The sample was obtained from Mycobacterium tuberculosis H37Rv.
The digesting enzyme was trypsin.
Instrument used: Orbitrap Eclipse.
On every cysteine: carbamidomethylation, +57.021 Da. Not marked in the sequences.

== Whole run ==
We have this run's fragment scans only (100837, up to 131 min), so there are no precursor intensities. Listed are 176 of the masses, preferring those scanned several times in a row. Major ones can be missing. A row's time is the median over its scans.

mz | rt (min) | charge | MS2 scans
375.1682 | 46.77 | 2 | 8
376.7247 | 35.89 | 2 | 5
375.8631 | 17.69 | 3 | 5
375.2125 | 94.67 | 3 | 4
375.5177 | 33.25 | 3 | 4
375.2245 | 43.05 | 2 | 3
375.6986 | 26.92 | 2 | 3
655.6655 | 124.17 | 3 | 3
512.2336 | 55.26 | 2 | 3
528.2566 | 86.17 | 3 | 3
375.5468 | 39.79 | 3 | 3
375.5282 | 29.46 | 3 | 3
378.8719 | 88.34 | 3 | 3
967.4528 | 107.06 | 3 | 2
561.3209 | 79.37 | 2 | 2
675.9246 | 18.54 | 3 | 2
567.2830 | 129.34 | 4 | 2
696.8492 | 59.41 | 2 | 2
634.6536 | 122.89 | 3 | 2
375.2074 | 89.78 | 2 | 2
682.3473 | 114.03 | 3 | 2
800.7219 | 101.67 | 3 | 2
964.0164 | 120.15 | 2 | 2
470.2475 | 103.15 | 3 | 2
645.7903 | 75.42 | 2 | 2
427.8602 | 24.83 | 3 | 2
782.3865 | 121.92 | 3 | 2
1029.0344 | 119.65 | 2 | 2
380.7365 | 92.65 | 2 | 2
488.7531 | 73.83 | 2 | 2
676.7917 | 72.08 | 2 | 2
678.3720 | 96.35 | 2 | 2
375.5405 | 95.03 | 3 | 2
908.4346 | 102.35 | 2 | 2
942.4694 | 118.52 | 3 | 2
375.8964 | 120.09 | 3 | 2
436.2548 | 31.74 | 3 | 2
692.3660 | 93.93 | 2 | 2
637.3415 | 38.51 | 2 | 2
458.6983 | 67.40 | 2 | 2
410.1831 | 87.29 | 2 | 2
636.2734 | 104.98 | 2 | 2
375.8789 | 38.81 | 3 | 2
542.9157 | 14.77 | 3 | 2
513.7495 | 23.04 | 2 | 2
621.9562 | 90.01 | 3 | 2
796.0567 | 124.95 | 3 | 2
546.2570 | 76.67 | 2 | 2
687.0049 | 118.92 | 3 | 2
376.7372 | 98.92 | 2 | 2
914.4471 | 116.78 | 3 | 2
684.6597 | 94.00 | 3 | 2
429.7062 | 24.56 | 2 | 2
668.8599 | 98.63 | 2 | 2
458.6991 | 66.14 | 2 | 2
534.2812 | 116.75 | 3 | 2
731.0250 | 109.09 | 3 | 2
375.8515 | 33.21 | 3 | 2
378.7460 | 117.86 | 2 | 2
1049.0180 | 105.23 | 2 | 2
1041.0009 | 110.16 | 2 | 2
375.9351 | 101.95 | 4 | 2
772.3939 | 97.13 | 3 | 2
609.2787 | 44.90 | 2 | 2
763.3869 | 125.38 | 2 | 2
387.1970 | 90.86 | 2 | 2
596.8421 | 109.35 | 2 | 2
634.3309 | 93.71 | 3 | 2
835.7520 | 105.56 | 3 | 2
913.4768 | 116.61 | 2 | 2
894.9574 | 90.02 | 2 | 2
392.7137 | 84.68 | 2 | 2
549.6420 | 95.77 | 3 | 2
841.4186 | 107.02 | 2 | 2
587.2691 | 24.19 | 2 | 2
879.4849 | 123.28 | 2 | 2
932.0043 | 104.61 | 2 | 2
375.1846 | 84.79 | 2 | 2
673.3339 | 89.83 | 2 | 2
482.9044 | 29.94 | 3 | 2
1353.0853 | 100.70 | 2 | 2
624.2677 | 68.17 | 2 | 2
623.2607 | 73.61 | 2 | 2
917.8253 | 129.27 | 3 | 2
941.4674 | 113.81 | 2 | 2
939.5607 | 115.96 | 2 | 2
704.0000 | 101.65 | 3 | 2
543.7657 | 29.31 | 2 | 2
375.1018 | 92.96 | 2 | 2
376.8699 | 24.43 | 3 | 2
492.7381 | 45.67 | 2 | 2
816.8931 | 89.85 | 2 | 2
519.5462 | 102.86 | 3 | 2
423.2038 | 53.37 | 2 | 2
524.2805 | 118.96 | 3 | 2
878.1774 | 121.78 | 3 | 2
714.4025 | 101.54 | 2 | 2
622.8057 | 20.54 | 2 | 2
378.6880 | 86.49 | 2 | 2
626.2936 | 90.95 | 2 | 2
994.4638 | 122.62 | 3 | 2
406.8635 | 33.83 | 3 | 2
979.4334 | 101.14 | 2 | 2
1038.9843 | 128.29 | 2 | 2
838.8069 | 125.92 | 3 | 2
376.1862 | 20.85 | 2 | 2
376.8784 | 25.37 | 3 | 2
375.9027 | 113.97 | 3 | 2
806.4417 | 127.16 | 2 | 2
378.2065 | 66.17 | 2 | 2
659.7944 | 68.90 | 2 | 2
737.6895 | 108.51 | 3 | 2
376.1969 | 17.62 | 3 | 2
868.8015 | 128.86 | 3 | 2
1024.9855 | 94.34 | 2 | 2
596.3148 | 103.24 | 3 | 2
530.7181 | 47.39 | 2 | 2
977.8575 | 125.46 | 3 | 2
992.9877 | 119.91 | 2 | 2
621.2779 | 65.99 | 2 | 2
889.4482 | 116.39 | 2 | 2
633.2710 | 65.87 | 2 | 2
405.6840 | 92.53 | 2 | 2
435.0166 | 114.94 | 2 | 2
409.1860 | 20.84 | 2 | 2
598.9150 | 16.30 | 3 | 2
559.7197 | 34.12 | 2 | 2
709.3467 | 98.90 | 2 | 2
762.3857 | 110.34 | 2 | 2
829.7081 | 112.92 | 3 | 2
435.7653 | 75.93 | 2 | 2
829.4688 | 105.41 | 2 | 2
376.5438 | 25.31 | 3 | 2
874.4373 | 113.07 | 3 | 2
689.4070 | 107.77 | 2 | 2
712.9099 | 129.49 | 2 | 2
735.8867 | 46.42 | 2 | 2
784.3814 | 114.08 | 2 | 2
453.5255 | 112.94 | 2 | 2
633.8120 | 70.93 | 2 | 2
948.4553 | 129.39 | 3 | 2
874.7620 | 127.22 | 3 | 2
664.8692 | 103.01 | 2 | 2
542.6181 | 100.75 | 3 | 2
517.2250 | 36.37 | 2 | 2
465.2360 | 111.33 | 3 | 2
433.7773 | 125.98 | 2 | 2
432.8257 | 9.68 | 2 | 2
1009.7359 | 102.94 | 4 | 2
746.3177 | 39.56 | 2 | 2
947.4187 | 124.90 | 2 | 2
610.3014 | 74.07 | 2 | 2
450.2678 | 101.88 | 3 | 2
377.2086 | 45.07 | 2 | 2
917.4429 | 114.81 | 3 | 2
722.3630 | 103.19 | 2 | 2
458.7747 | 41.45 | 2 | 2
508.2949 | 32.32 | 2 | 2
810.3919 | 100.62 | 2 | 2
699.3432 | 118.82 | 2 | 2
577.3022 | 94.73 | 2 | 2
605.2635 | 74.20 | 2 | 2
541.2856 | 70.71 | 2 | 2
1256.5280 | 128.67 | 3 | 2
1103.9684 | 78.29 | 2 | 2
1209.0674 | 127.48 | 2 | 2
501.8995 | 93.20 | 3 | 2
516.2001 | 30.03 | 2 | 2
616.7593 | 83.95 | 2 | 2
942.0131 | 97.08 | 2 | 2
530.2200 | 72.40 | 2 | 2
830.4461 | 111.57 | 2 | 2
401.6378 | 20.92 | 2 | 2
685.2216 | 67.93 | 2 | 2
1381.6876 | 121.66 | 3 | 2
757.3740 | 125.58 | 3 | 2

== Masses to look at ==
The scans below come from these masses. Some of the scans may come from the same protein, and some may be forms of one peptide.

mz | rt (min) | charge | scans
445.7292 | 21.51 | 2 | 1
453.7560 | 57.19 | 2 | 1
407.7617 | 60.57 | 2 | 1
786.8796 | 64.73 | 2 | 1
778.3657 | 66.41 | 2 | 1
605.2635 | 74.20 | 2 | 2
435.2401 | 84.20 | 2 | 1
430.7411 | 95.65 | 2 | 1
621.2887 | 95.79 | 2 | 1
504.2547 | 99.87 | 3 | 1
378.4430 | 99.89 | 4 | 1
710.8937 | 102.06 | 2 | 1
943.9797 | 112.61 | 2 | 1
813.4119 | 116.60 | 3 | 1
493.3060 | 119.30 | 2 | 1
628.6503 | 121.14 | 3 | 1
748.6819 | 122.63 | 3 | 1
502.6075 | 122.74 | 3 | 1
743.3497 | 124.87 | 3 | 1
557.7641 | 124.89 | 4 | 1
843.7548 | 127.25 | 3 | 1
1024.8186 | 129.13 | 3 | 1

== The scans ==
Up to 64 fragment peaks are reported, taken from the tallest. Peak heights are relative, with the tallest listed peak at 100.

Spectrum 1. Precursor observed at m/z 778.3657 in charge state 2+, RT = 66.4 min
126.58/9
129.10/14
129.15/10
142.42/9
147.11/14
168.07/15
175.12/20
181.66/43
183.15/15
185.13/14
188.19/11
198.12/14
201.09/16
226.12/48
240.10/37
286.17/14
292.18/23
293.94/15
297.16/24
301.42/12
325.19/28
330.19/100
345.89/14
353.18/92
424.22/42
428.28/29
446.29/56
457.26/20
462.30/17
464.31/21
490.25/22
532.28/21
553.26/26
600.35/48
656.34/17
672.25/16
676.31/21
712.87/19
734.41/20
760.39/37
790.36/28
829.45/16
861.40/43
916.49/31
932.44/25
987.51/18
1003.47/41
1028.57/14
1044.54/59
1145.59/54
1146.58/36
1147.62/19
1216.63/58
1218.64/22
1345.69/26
Best hit: (-17.03)-QQLAEAAANGEDIDK, 0.99
Labelled peaks:
y1: 147.11
y4: 490.25
y6: 676.31
y7: 790.36
y8: 861.40
y10: 1003.47
b2: 240.10
b3: 353.18
b4: 424.22
b5: 553.26
y1-H2O: 129.10
a3: 325.19
Another precursor seems to contribute: LPQATGASTQPQLSR, charge 2, m/z 777.92; its peaks: y1 175.12, y5 600.35, y8 916.49, y10 1044.54, y11 1145.59, y12 1216.63

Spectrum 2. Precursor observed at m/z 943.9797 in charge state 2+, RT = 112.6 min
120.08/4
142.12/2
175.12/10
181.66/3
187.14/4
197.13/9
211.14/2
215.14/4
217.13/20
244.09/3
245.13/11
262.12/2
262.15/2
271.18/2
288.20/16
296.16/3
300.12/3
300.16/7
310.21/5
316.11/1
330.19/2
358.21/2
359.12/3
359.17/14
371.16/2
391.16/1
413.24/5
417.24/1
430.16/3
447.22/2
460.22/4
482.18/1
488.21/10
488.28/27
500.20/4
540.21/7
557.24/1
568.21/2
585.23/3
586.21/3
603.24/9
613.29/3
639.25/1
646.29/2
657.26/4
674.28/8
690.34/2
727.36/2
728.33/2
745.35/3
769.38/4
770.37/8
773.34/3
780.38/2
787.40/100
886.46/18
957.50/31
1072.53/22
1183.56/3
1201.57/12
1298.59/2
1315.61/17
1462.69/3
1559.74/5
Best hit: LTLPFNEDAVPSDAELR, 0.99
Labelled peaks:
y1: 175.12
y2: 288.20
y3: 417.24
y4: 488.28
y6: 690.34
y7: 787.40
y8: 886.46
y9: 957.50
y10: 1072.53
y11: 1201.57
y12: 1315.61
y13: 1462.69
y14: 1559.74
b2: 215.14
y2-NH3: 271.18
y7-H2O: 769.38
y7-NH3: 770.37
y11-H2O: 1183.56
y12-NH3: 1298.59
b2-H2O: 197.13
b3-H2O: 310.21
a2: 187.14
int(LP): 211.14
int(PF-CO): 217.13
int(NE): 244.09
int(PF): 245.13
int(FN): 262.12
int(PSD): 300.12
int(EDA): 316.11
int(LPF): 358.21
int(NED): 359.12
int(PFN): 359.17
int(PSDA): 371.16
int(FNE): 391.16
int(NEDA): 430.16
int(PFNE): 488.21
int(PSDAE): 500.20
int(PFNED): 603.24
int(PSDAEL): 613.29
int(PFNEDA): 674.28
F immonium: 120.08

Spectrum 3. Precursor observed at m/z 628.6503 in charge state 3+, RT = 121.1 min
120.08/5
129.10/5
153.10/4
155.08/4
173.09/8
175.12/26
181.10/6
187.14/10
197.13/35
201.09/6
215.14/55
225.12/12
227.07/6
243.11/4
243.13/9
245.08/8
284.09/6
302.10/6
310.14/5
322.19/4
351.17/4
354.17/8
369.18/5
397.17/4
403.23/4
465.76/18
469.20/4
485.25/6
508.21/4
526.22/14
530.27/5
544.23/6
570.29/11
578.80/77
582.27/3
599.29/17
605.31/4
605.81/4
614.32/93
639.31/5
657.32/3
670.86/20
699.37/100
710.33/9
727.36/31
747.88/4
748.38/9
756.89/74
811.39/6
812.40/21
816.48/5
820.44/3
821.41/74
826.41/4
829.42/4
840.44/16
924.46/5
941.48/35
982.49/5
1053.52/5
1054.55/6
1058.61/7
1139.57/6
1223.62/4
Best hit: ELEDGLAPELREELDR, 0.99
Labelled peaks:
y1: 175.12
y3: 403.23
y7²⁺: 465.76
y8²⁺: 530.27
y9²⁺: 578.80
y10²⁺: 614.32
y11²⁺: 670.86
y12²⁺: 699.37
y13²⁺: 756.89
y14²⁺: 821.41
b2: 243.13
y9-NH3: 1139.57
y9-NH3²⁺: 570.29
y10-H2O²⁺: 605.31
y10-NH3²⁺: 605.81
y13-H2O²⁺: 747.88
y13-NH3²⁺: 748.38
y14-H2O²⁺: 812.40
b2-H2O: 225.12
b3-H2O: 354.17
b4-H2O: 469.20
b5-H2O: 526.22
b7-H2O: 710.33
a2: 215.14
int(ED-H2O): 227.07
int(ED): 245.08
int(EDG-H2O): 284.09
int(EDG): 302.10
Another precursor seems to contribute: AENQTLATITLQNYFR, charge 3, m/z 628.33; its peaks: b2 201.09, y2 322.19, y3 485.25, y4 599.29, b6 657.32, y5 727.36, y6 840.44, y7 941.48

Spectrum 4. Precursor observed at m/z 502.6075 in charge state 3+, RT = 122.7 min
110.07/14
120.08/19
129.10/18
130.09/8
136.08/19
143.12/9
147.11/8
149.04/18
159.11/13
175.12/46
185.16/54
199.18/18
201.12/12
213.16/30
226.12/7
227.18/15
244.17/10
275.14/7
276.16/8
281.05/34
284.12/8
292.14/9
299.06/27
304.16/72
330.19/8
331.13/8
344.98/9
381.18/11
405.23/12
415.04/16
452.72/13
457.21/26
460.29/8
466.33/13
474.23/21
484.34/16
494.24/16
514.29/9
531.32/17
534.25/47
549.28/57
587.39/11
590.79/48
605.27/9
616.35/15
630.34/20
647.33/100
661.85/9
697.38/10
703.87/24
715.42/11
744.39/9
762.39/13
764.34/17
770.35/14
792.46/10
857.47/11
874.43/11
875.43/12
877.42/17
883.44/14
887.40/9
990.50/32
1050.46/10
Best hit: VLLLYGSANRDER, 0.99
Labelled peaks:
y1: 175.12
y2: 304.16
y8²⁺: 452.72
y9²⁺: 534.25
y10²⁺: 590.79
y11²⁺: 647.33
y12²⁺: 703.87
b2: 213.16
y8-NH3: 887.40
y9-NH3: 1050.46
a2: 185.16
int(ANRD): 457.21
Y immonium: 136.08

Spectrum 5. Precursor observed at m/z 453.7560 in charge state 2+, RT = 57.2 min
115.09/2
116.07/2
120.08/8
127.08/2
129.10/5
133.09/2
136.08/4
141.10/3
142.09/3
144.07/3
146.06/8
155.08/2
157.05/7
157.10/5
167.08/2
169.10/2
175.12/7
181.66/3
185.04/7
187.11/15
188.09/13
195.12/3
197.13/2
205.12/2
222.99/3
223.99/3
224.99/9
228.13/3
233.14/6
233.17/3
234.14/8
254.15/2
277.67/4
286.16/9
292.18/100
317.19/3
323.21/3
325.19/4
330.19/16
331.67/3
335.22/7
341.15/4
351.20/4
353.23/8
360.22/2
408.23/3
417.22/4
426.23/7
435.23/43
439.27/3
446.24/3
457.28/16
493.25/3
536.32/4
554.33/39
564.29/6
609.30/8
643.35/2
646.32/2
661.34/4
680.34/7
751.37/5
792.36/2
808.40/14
Best hit: (-17.03)-QGALPPGVGK, 0.90
Labelled peaks:
y4: 360.22
y5: 457.28
y6: 554.33
y6²⁺: 277.67
y1-H2O: 129.10
y2-NH3: 187.11
Another precursor seems to contribute: VGAAYEAAR, charge 2, m/z 454.24; its peaks: b2 157.10, y1 175.12, b3 228.13, y3 317.19, y4 446.24, y5 609.30, y6 680.34, y7 751.37, y8 808.40

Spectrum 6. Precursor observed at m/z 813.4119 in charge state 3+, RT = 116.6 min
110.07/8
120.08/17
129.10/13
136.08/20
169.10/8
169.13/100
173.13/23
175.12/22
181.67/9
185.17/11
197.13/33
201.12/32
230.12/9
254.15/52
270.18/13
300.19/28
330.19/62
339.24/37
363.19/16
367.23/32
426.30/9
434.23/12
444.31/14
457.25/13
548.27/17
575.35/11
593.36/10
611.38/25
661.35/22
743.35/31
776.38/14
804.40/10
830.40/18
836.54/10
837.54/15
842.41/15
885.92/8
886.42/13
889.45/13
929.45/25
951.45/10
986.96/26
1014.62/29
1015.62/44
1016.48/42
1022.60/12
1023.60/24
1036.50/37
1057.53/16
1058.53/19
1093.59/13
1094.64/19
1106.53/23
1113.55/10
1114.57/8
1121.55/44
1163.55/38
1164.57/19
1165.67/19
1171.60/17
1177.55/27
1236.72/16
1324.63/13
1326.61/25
Best hit: PVGIVANQPTHFAGCLDINASEK, 0.98
Labelled peaks:
y3: 363.19
y4: 434.23
y5: 548.27
y6: 661.35
y7: 776.38
y10: 1106.53
y11: 1177.55
y12: 1324.63
y15²⁺: 830.40
y17²⁺: 951.45
y18²⁺: 986.96
y19²⁺: 1036.50
y21²⁺: 1121.55
b2: 197.13
b3: 254.15
b4: 367.23
y1-H2O: 129.10
y16-NH3²⁺: 885.92
a2: 169.13
a4: 339.24
int(VGI): 270.18
H immonium: 110.07
F immonium: 120.08
y16-NH3²⁺ 13C: 886.42

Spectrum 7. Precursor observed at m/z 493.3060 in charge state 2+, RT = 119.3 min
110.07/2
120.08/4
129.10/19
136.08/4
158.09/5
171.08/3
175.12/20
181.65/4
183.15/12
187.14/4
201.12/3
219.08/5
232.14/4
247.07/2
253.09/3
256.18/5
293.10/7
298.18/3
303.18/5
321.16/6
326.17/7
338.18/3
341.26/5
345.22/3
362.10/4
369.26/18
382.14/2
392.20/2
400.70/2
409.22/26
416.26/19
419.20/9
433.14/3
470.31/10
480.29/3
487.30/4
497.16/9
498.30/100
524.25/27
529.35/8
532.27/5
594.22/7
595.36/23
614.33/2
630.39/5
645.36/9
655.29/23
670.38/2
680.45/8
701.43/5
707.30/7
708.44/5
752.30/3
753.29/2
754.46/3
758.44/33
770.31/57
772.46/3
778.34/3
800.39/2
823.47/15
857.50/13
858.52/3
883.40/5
Best hit: KVLLEIDR, 0.90
Labelled peaks:
y1: 175.12
y4: 532.27
y5: 645.36
y6: 758.44
y7: 857.50
y1-NH3: 158.09
Another precursor seems to contribute: RVIEPIDMDAYR, charge 3, m/z 493.25; its peaks: b2 256.18, y2 338.18, b3 369.26, y3 409.22, b4 498.30, y4 524.25, b5 595.36, y5 655.29, b6 708.44, y6 770.31, b7 823.47, y7 883.40

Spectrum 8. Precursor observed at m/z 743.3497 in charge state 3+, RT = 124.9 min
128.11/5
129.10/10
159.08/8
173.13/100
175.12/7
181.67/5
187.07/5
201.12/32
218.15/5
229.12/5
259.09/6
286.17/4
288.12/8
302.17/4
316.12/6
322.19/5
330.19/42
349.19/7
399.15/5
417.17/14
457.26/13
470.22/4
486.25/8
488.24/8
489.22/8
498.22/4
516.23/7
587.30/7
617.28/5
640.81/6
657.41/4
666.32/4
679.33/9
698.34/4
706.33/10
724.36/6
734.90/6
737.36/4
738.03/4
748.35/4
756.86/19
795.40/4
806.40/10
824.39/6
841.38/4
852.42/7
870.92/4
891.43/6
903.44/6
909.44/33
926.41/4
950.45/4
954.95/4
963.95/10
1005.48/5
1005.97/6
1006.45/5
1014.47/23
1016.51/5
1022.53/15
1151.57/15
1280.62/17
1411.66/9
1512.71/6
Best hit: TVTGEEVTMEELGGAHTHMAK, 0.99
Labelled peaks:
y2: 218.15
y3: 349.19
y4: 486.25
y5: 587.30
y6: 724.36
y7: 795.40
y8: 852.42
y9: 909.44
y10: 1022.53
y11: 1151.57
y12: 1280.62
y12²⁺: 640.81
y13: 1411.66
y13²⁺: 706.33
y14: 1512.71
y14²⁺: 756.86
y15²⁺: 806.40
y16²⁺: 870.92
y18²⁺: 963.95
y19²⁺: 1014.47
b2: 201.12
b3: 302.17
b5: 488.24
b6: 617.28
b19²⁺: 1005.97
y1-H2O: 129.10
y9-H2O: 891.43
y14-NH3²⁺: 748.35
y18-H2O²⁺: 954.95
b5-H2O: 470.22
b7-H2O: 698.34
a2: 173.13
precursor-H2O³⁺: 737.36
int(TG): 159.08
int(GE): 187.07
int(EV): 229.12
int(EE): 259.09
int(TGE): 288.12
int(GEE): 316.12
int(TGEE): 417.17

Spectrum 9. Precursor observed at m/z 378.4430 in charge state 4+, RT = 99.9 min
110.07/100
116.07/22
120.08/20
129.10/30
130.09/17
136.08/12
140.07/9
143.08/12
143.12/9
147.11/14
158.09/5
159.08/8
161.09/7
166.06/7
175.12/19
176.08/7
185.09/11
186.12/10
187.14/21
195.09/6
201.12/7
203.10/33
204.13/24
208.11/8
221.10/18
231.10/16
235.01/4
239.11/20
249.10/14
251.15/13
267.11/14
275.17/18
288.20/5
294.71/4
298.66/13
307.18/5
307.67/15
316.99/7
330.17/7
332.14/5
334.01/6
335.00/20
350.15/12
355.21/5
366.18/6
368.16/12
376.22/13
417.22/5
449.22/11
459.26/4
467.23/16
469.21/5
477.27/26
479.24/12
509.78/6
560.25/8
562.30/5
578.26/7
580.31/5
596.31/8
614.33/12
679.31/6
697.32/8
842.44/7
Best hit: STEHTIDIHTTAGK, 0.99
Labelled peaks:
y1: 147.11
y2: 204.13
y3: 275.17
y4: 376.22
y5: 477.27
y6: 614.33
y6²⁺: 307.67
y8: 842.44
b8²⁺: 449.22
y1-H2O: 129.10
y1-NH3: 130.09
y2-H2O: 186.12
y5-H2O: 459.26
y6-H2O: 596.31
y6-H2O²⁺: 298.66
y7-H2O²⁺: 355.21
a2: 161.09
int(TID): 330.17
int(TEH-H2O): 350.15
int(DIH): 366.18
int(TEH): 368.16
int(HTID): 467.23
H immonium: 110.07

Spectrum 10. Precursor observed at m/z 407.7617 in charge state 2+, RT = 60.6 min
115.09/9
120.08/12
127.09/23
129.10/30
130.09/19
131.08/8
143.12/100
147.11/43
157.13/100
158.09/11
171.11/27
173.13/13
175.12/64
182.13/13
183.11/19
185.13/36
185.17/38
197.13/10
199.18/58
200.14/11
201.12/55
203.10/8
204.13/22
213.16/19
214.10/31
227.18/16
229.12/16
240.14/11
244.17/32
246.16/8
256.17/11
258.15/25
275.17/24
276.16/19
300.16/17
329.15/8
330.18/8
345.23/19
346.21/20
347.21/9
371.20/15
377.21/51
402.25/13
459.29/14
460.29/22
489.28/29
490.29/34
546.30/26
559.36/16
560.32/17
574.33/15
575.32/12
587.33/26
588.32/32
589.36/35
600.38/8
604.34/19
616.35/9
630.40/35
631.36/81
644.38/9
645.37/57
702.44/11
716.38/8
Best hit: ALAVLTAR, 0.99
Labelled peaks:
y1: 175.12
y2: 246.16
y3: 347.21
y4: 460.29
y5: 559.36
y6: 630.40
b2: 185.13
b3: 256.17
y1-NH3: 158.09
a2: 157.13

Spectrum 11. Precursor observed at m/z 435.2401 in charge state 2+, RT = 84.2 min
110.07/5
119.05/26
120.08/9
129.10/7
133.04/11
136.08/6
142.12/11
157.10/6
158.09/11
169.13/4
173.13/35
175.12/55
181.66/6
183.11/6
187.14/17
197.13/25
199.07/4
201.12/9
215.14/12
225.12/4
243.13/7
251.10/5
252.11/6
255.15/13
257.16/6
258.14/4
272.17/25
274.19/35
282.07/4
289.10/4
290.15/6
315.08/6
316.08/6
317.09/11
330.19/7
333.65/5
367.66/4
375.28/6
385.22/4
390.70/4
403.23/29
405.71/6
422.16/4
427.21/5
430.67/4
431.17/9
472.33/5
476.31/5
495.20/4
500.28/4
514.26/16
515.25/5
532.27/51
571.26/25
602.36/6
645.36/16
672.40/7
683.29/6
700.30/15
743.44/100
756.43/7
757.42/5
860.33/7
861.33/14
Best hit: (-17.03)-QLLEEVR, 0.99
Labelled peaks:
y1: 175.12
y2: 274.19
y3: 403.23
y4: 532.27
y5: 645.36
b2: 225.12
y1-NH3: 158.09
y2-NH3: 257.16
y3-H2O: 385.22
y4-H2O: 514.26
a2: 197.13
Another precursor seems to contribute: ITVGACEGSHDR, charge 3, m/z 434.54; its peaks: b2 215.14, y2 290.15, y3 427.21, y5 571.26, y6 700.30, y7 860.33

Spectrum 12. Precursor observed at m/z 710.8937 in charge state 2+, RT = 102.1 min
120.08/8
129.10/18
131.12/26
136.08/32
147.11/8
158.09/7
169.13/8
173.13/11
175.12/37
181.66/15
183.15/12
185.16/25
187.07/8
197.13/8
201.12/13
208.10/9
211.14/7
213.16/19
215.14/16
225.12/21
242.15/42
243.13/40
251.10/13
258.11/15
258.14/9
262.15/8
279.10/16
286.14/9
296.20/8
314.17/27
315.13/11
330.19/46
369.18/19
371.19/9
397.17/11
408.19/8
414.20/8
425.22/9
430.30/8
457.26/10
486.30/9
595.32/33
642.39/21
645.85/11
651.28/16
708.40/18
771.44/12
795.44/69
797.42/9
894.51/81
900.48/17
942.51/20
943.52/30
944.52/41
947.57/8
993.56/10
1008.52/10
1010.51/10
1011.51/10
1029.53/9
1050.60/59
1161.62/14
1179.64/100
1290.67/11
Best hit: IQEGVVSLGLYSR, 0.99
Labelled peaks:
y1: 175.12
y2: 262.15
y5: 595.32
y6: 708.40
y7: 795.44
y8: 894.51
y10: 1050.60
y11: 1179.64
b2: 242.15
b3: 371.19
y1-NH3: 158.09
y3-NH3: 408.19
y11-H2O: 1161.62
y12-NH3: 1290.67
b2-NH3: 225.12
int(SL-CO): 173.13
int(EG): 187.07
int(SL): 201.12
int(YS): 251.10
int(QE): 258.11
int(SLG): 258.14
int(EGV): 286.14
int(QEG): 315.13
int(QEGV): 414.20
Y immonium: 136.08

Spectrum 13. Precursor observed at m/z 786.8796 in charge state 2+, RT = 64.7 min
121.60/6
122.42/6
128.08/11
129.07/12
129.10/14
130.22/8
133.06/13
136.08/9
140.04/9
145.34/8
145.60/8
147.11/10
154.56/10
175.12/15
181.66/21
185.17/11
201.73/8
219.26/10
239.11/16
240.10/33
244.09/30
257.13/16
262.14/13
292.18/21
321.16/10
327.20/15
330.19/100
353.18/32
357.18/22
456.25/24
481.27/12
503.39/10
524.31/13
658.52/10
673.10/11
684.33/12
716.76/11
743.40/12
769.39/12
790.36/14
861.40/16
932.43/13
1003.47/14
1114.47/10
Compared with scan 1, the neutral mass is about 17.03 Da heavier. Shared peaks include that scan's y1, y7, y8 and y10. Shifted by that mass: that scan's b2 to 257.13.
Best hit: QQLAEAAANGEDIDK, 0.99
Labelled peaks:
y1: 147.11
y2: 262.14
y7: 790.36
y8: 861.40
y9: 932.43
y10: 1003.47
b2: 257.13
y1-H2O: 129.10
b2-H2O: 239.11
b2-NH3: 240.10
b3-NH3: 353.18

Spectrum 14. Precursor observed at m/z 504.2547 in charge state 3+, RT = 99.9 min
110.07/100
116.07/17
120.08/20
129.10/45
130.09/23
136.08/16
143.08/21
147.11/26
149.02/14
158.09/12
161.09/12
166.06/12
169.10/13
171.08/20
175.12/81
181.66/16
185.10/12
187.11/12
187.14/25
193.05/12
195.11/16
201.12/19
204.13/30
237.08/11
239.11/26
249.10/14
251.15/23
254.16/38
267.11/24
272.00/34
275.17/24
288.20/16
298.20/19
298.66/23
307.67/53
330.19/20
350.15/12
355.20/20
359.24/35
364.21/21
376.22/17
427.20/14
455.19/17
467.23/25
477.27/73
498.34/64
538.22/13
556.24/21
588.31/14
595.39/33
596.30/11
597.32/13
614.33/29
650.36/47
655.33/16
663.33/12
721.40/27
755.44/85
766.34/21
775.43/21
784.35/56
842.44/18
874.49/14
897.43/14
Same neutral mass as scan 9, at another charge and at about the same time. The peaks in common include that scan's y1, y2, y3, y4, y5, y6, y6²⁺ and y8.
Best hit: STEHTIDIHTTAGK, 0.99
Labelled peaks:
y1: 147.11
y2: 204.13
y3: 275.17
y4: 376.22
y5: 477.27
y6: 614.33
y6²⁺: 307.67
y7²⁺: 364.21
y8: 842.44
y11²⁺: 597.32
b4: 455.19
b5: 556.24
b7: 784.35
b8: 897.43
y1-H2O: 129.10
y1-NH3: 130.09
y2-NH3: 187.11
y6-H2O²⁺: 298.66
y7-H2O²⁺: 355.20
y11-H2O²⁺: 588.31
b2-H2O: 171.08
b5-H2O: 538.22
b7-H2O: 766.34
a2: 161.09
a4: 427.20
int(HT): 239.11
int(EH-H2O): 249.10
int(IH): 251.15
int(EH): 267.11
int(HTID): 467.23
H immonium: 110.07

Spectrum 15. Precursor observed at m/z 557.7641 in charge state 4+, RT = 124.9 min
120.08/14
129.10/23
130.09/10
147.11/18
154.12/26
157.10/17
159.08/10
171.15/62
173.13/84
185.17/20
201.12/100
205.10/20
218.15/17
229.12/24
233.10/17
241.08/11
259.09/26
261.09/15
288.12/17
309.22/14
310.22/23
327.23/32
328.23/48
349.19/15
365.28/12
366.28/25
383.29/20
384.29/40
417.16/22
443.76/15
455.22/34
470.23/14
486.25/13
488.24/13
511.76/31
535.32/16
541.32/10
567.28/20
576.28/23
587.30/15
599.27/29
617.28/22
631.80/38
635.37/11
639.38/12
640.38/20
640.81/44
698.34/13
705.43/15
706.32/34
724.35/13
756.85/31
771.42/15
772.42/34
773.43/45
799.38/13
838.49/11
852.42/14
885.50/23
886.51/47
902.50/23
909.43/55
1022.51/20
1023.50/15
The same neutral mass as scan 8, in a different charge state and at about the same time. The peaks in common include that scan's y5, y6, y8, y9, y10, y12²⁺, y13²⁺ and y14²⁺.
Best hit: TVTGEEVTMEELGGAHTHMAK, 0.99
Labelled peaks:
y1: 147.11
y2: 218.15
y3: 349.19
y4: 486.25
y5: 587.30
y6: 724.35
y8: 852.42
y9: 909.43
y9²⁺: 455.22
y10: 1022.51
y10²⁺: 511.76
y11²⁺: 576.28
y12²⁺: 640.81
y13²⁺: 706.32
y14²⁺: 756.85
b2: 201.12
b5: 488.24
b6: 617.28
y1-H2O: 129.10
y1-NH3: 130.09
y11-H2O²⁺: 567.28
y12-H2O²⁺: 631.80
b5-H2O: 470.23
b6-H2O: 599.27
b7-H2O: 698.34
b8-H2O: 799.38
a2: 173.13
int(TG): 159.08
int(TM-CO): 205.10
int(EV): 229.12
int(TM): 233.10
int(EE-H2O): 241.08
int(EE): 259.09
int(ME): 261.09
int(TGE): 288.12
int(TGEE): 417.16

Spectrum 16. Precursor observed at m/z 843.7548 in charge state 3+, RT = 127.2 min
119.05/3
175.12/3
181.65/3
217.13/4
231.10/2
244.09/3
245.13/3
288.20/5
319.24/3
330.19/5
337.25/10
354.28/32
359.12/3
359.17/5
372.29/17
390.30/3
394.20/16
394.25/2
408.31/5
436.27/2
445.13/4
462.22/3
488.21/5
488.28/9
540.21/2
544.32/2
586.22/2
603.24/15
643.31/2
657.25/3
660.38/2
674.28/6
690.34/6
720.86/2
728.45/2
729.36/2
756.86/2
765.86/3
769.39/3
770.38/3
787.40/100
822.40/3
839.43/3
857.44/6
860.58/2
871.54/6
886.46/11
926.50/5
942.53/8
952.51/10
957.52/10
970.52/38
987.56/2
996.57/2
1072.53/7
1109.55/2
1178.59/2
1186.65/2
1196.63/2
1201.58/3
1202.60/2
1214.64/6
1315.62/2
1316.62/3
Compared with scan 2, the neutral mass is about 642.30 Da heavier. The peaks in common include that scan's y2, y4, y6, y7, y8, y10, y11 and y12. Shifted by that mass: scan 2's b2 to 857.44 (b7 here).
Best hit: EELDRLTLPFNEDAVPSDAELR, 0.99
Labelled peaks:
y1: 175.12
y2: 288.20
y4: 488.28
y6: 690.34
y7: 787.40
y7²⁺: 394.20
y8: 886.46
y10: 1072.53
y11: 1201.58
y12: 1315.62
b5: 643.31
b7: 857.44
b8: 970.52
b10: 1214.64
b12²⁺: 729.36
b14²⁺: 822.40
y7-H2O: 769.39
y7-NH3: 770.38
b7-H2O: 839.43
b8-H2O: 952.51
b10-H2O: 1196.63
b12-NH3²⁺: 720.86
a2: 231.10
a8: 942.53
a10: 1186.65
int(PF-CO): 217.13
int(NE): 244.09
int(PF): 245.13
int(NED): 359.12
int(PFN): 359.17
int(PFNE): 488.21
int(PFNED): 603.24
int(PFNEDA): 674.28
y12 13C: 1316.62

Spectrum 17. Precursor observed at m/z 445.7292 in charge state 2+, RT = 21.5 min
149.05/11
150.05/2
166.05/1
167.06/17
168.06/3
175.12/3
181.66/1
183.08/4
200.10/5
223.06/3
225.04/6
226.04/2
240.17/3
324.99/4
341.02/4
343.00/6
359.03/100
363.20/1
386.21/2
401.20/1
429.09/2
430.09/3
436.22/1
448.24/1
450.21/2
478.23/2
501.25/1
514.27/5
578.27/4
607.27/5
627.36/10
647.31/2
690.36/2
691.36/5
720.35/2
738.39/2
Best hit: AQLQQM(+15.99)R, 0.90
Labelled peaks:
y1: 175.12
y3: 450.21
y4: 578.27
y5: 691.36
b2: 200.10
y3-CH4SO: 386.21
y4-CH4SO: 514.27
y5-CH4SO: 627.36
b2-NH3: 183.08

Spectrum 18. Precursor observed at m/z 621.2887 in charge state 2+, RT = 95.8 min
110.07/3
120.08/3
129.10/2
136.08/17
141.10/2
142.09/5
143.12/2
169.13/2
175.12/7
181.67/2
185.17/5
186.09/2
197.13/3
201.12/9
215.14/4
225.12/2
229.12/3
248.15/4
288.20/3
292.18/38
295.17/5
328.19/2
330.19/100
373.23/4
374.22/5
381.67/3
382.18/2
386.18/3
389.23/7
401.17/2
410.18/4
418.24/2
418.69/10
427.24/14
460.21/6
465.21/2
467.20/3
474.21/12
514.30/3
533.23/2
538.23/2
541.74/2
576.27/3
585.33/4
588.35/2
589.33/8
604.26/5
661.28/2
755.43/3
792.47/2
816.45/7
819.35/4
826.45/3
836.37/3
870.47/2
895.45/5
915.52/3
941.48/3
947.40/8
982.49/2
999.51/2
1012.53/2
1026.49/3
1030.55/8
Best hit: SGQHGHGTGQYL, 0.99
Labelled peaks:
y2: 295.17
b4: 410.18
b5: 467.20
b6: 604.26
b7: 661.28
b8²⁺: 381.67
b9: 819.35
b10: 947.40
b10²⁺: 474.21
b9-H2O²⁺: 401.17
b10-H2O²⁺: 465.21
a4: 382.18
a6: 576.27
H immonium: 110.07
Y immonium: 136.08

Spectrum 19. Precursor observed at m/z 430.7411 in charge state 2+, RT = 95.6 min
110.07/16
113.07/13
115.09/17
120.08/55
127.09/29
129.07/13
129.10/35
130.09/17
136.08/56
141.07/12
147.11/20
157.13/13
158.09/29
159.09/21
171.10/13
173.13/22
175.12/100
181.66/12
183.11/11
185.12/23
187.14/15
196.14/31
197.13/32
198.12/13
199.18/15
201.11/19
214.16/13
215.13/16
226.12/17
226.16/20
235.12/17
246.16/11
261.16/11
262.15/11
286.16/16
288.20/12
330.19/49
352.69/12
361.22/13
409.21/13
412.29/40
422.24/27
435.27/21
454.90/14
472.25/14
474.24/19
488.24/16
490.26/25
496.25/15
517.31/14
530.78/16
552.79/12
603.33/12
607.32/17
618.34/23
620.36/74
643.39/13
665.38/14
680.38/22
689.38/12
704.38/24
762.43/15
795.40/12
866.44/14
Best hit: RPPTSFR, 0.70; or none of these, 0.30
Labelled peaks:
y1: 175.12
y5: 607.32
y6: 704.38
y6²⁺: 352.69
y1-NH3: 158.09
F immonium: 120.08

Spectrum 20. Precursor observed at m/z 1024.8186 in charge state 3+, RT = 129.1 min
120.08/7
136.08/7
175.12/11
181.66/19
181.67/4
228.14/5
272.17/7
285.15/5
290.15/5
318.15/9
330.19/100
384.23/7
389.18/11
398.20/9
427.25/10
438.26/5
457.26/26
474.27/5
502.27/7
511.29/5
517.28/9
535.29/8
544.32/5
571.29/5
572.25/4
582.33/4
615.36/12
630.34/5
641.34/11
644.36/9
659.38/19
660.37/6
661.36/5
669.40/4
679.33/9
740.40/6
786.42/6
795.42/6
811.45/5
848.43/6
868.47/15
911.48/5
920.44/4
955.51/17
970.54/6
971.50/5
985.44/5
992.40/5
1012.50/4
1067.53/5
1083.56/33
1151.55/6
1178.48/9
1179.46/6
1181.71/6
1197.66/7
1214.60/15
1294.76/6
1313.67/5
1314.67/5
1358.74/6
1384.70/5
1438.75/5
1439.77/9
Best hit: DM(+15.99)GCDVNLAWPTAQIAVMGASGAVGFVYR, 0.90
Labelled peaks:
y1: 175.12
y5: 641.34
y6: 740.40
y7: 811.45
y8: 868.47
y9: 955.51
y11: 1083.56
y12: 1214.60
y13: 1313.67
y14: 1384.70
b9: 992.40
b10: 1178.48
y21-H2O²⁺: 1067.53
int(GAV): 228.14
int(GAVG): 285.15
int(AQIA): 384.23
int(PTAQ): 398.20
int(PTAQI): 511.29
int(PTAQIA): 582.33
F immonium: 120.08
Y immonium: 136.08
y13 13C: 1314.67

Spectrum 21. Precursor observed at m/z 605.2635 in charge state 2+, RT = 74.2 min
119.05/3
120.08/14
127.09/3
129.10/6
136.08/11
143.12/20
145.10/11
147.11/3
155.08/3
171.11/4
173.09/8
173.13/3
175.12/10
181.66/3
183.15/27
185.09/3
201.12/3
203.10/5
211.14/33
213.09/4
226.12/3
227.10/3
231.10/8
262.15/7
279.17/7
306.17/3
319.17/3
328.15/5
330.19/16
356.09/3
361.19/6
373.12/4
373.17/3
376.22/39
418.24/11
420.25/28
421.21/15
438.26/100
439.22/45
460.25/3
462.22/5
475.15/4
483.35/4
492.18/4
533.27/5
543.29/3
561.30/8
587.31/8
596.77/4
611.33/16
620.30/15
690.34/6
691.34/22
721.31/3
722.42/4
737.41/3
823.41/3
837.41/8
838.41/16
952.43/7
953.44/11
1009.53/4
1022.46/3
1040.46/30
Best hit: CPDFEVAESR, 0.90
Labelled peaks:
y1: 175.12
y2: 262.15
y4: 462.22
y5: 561.30
y6: 690.34
y7: 837.41
y8: 952.43
b3: 373.12
y5-H2O: 543.29
F immonium: 120.08

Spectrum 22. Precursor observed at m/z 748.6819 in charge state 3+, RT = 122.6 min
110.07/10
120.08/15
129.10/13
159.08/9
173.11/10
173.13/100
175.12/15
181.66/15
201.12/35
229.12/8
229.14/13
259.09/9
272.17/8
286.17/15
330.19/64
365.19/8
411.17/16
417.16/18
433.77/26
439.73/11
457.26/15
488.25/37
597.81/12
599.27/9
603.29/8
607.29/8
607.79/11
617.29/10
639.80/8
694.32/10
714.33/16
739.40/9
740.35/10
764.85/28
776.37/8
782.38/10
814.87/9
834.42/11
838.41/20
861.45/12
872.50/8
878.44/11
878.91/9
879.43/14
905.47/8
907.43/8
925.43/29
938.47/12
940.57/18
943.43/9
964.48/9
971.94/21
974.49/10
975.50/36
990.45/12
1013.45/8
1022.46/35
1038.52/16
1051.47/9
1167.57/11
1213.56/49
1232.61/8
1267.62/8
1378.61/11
Against scan 15, this peptide measures about 16.00 Da heavier. The peaks in common include that scan's b2 and b6. Moved by the same mass: that scan's y3 to 365.19, y5 to 603.29, y6 to 740.35, y9 to 925.43, y10 to 1038.52.
Best hit: TVTGEEVTMEELGGAHTHM(+15.99)AK, 0.99
Labelled peaks:
y3: 365.19
y5: 603.29
y6: 740.35
y9: 925.43
y10: 1038.52
y11: 1167.57
y13²⁺: 714.33
y14²⁺: 764.85
y16²⁺: 878.91
y17²⁺: 943.43
y18²⁺: 971.94
y19²⁺: 1022.46
b2: 201.12
b6: 617.29
y1-H2O: 129.10
y9-H2O: 907.43
y12-CH4SO: 1232.61
y12-H2O²⁺: 639.80
y19-H2O²⁺: 1013.45
b6-H2O: 599.27
a2: 173.13
int(TGEE): 417.16
H immonium: 110.07

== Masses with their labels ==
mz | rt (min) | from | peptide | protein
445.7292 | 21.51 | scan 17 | AQLQQM(+15.99)R | bpa
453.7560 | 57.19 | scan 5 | (-17.03)-QGALPPGVGK | bpa
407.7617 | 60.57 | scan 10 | ALAVLTAR | purM
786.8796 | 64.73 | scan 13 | QQLAEAAANGEDIDK | accD5
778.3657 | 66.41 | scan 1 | (-17.03)-QQLAEAAANGEDIDK | accD5
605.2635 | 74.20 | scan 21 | CPDFEVAESR | cyp130
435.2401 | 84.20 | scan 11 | (-17.03)-QLLEEVR | bpa
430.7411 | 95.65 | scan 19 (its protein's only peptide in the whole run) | RPPTSFR (uncertain) | Possible membrane protein (O86313), if the peptide is right (rests on one peptide)
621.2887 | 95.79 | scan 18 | SGQHGHGTGQYL | bpa
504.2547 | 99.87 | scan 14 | STEHTIDIHTTAGK | accD5
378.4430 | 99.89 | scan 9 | STEHTIDIHTTAGK | accD5
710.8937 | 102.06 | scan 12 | IQEGVVSLGLYSR | accD5
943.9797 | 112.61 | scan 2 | LTLPFNEDAVPSDAELR | bpa
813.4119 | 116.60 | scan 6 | PVGIVANQPTHFAGCLDINASEK | accD5
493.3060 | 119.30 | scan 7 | KVLLEIDR | purM
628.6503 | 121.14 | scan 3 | ELEDGLAPELREELDR | bpa
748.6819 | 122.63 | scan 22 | TVTGEEVTMEELGGAHTHM(+15.99)AK | accD5
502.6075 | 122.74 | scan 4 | VLLLYGSANRDER | cyp130
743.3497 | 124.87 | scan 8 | TVTGEEVTMEELGGAHTHMAK | accD5
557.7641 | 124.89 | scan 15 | TVTGEEVTMEELGGAHTHMAK | accD5
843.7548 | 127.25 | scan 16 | EELDRLTLPFNEDAVPSDAELR | bpa
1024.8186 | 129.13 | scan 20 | DM(+15.99)GCDVNLAWPTAQIAVMGASGAVGFVYR | accD5

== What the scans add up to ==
- Scans 1, 6, 8, 9, 12, 13, 14, 15, 20 and 22: 6 peptides of Biotin-dependent acetyl-/propionyl-coenzyme A carboxylase beta5 subunit (accD5, P9WQH7). These scans cover residues 15-28, 157-169, 224-244, 348-370 and 443-486 of its 548 residues.
- Scans 2, 3, 5, 11, 16, 17 and 18: 7 peptides of Bacterial proteasome activator (bpa, P9WKX3). These scans cover residues 56-62, 84-116 and 146-174 of its 174 residues.
- Scans 4 and 21: 2 peptides of Cytochrome P450 130 (cyp130, P9WPN5). These scans cover residues 314-326 and 375-384 of its 405 residues.
- Scans 7 and 10: 2 peptides of Phosphoribosylformylglycinamidine cyclo-ligase (purM, I6Y4V6). These scans cover residues 209-216 and 328-335 of its 364 residues.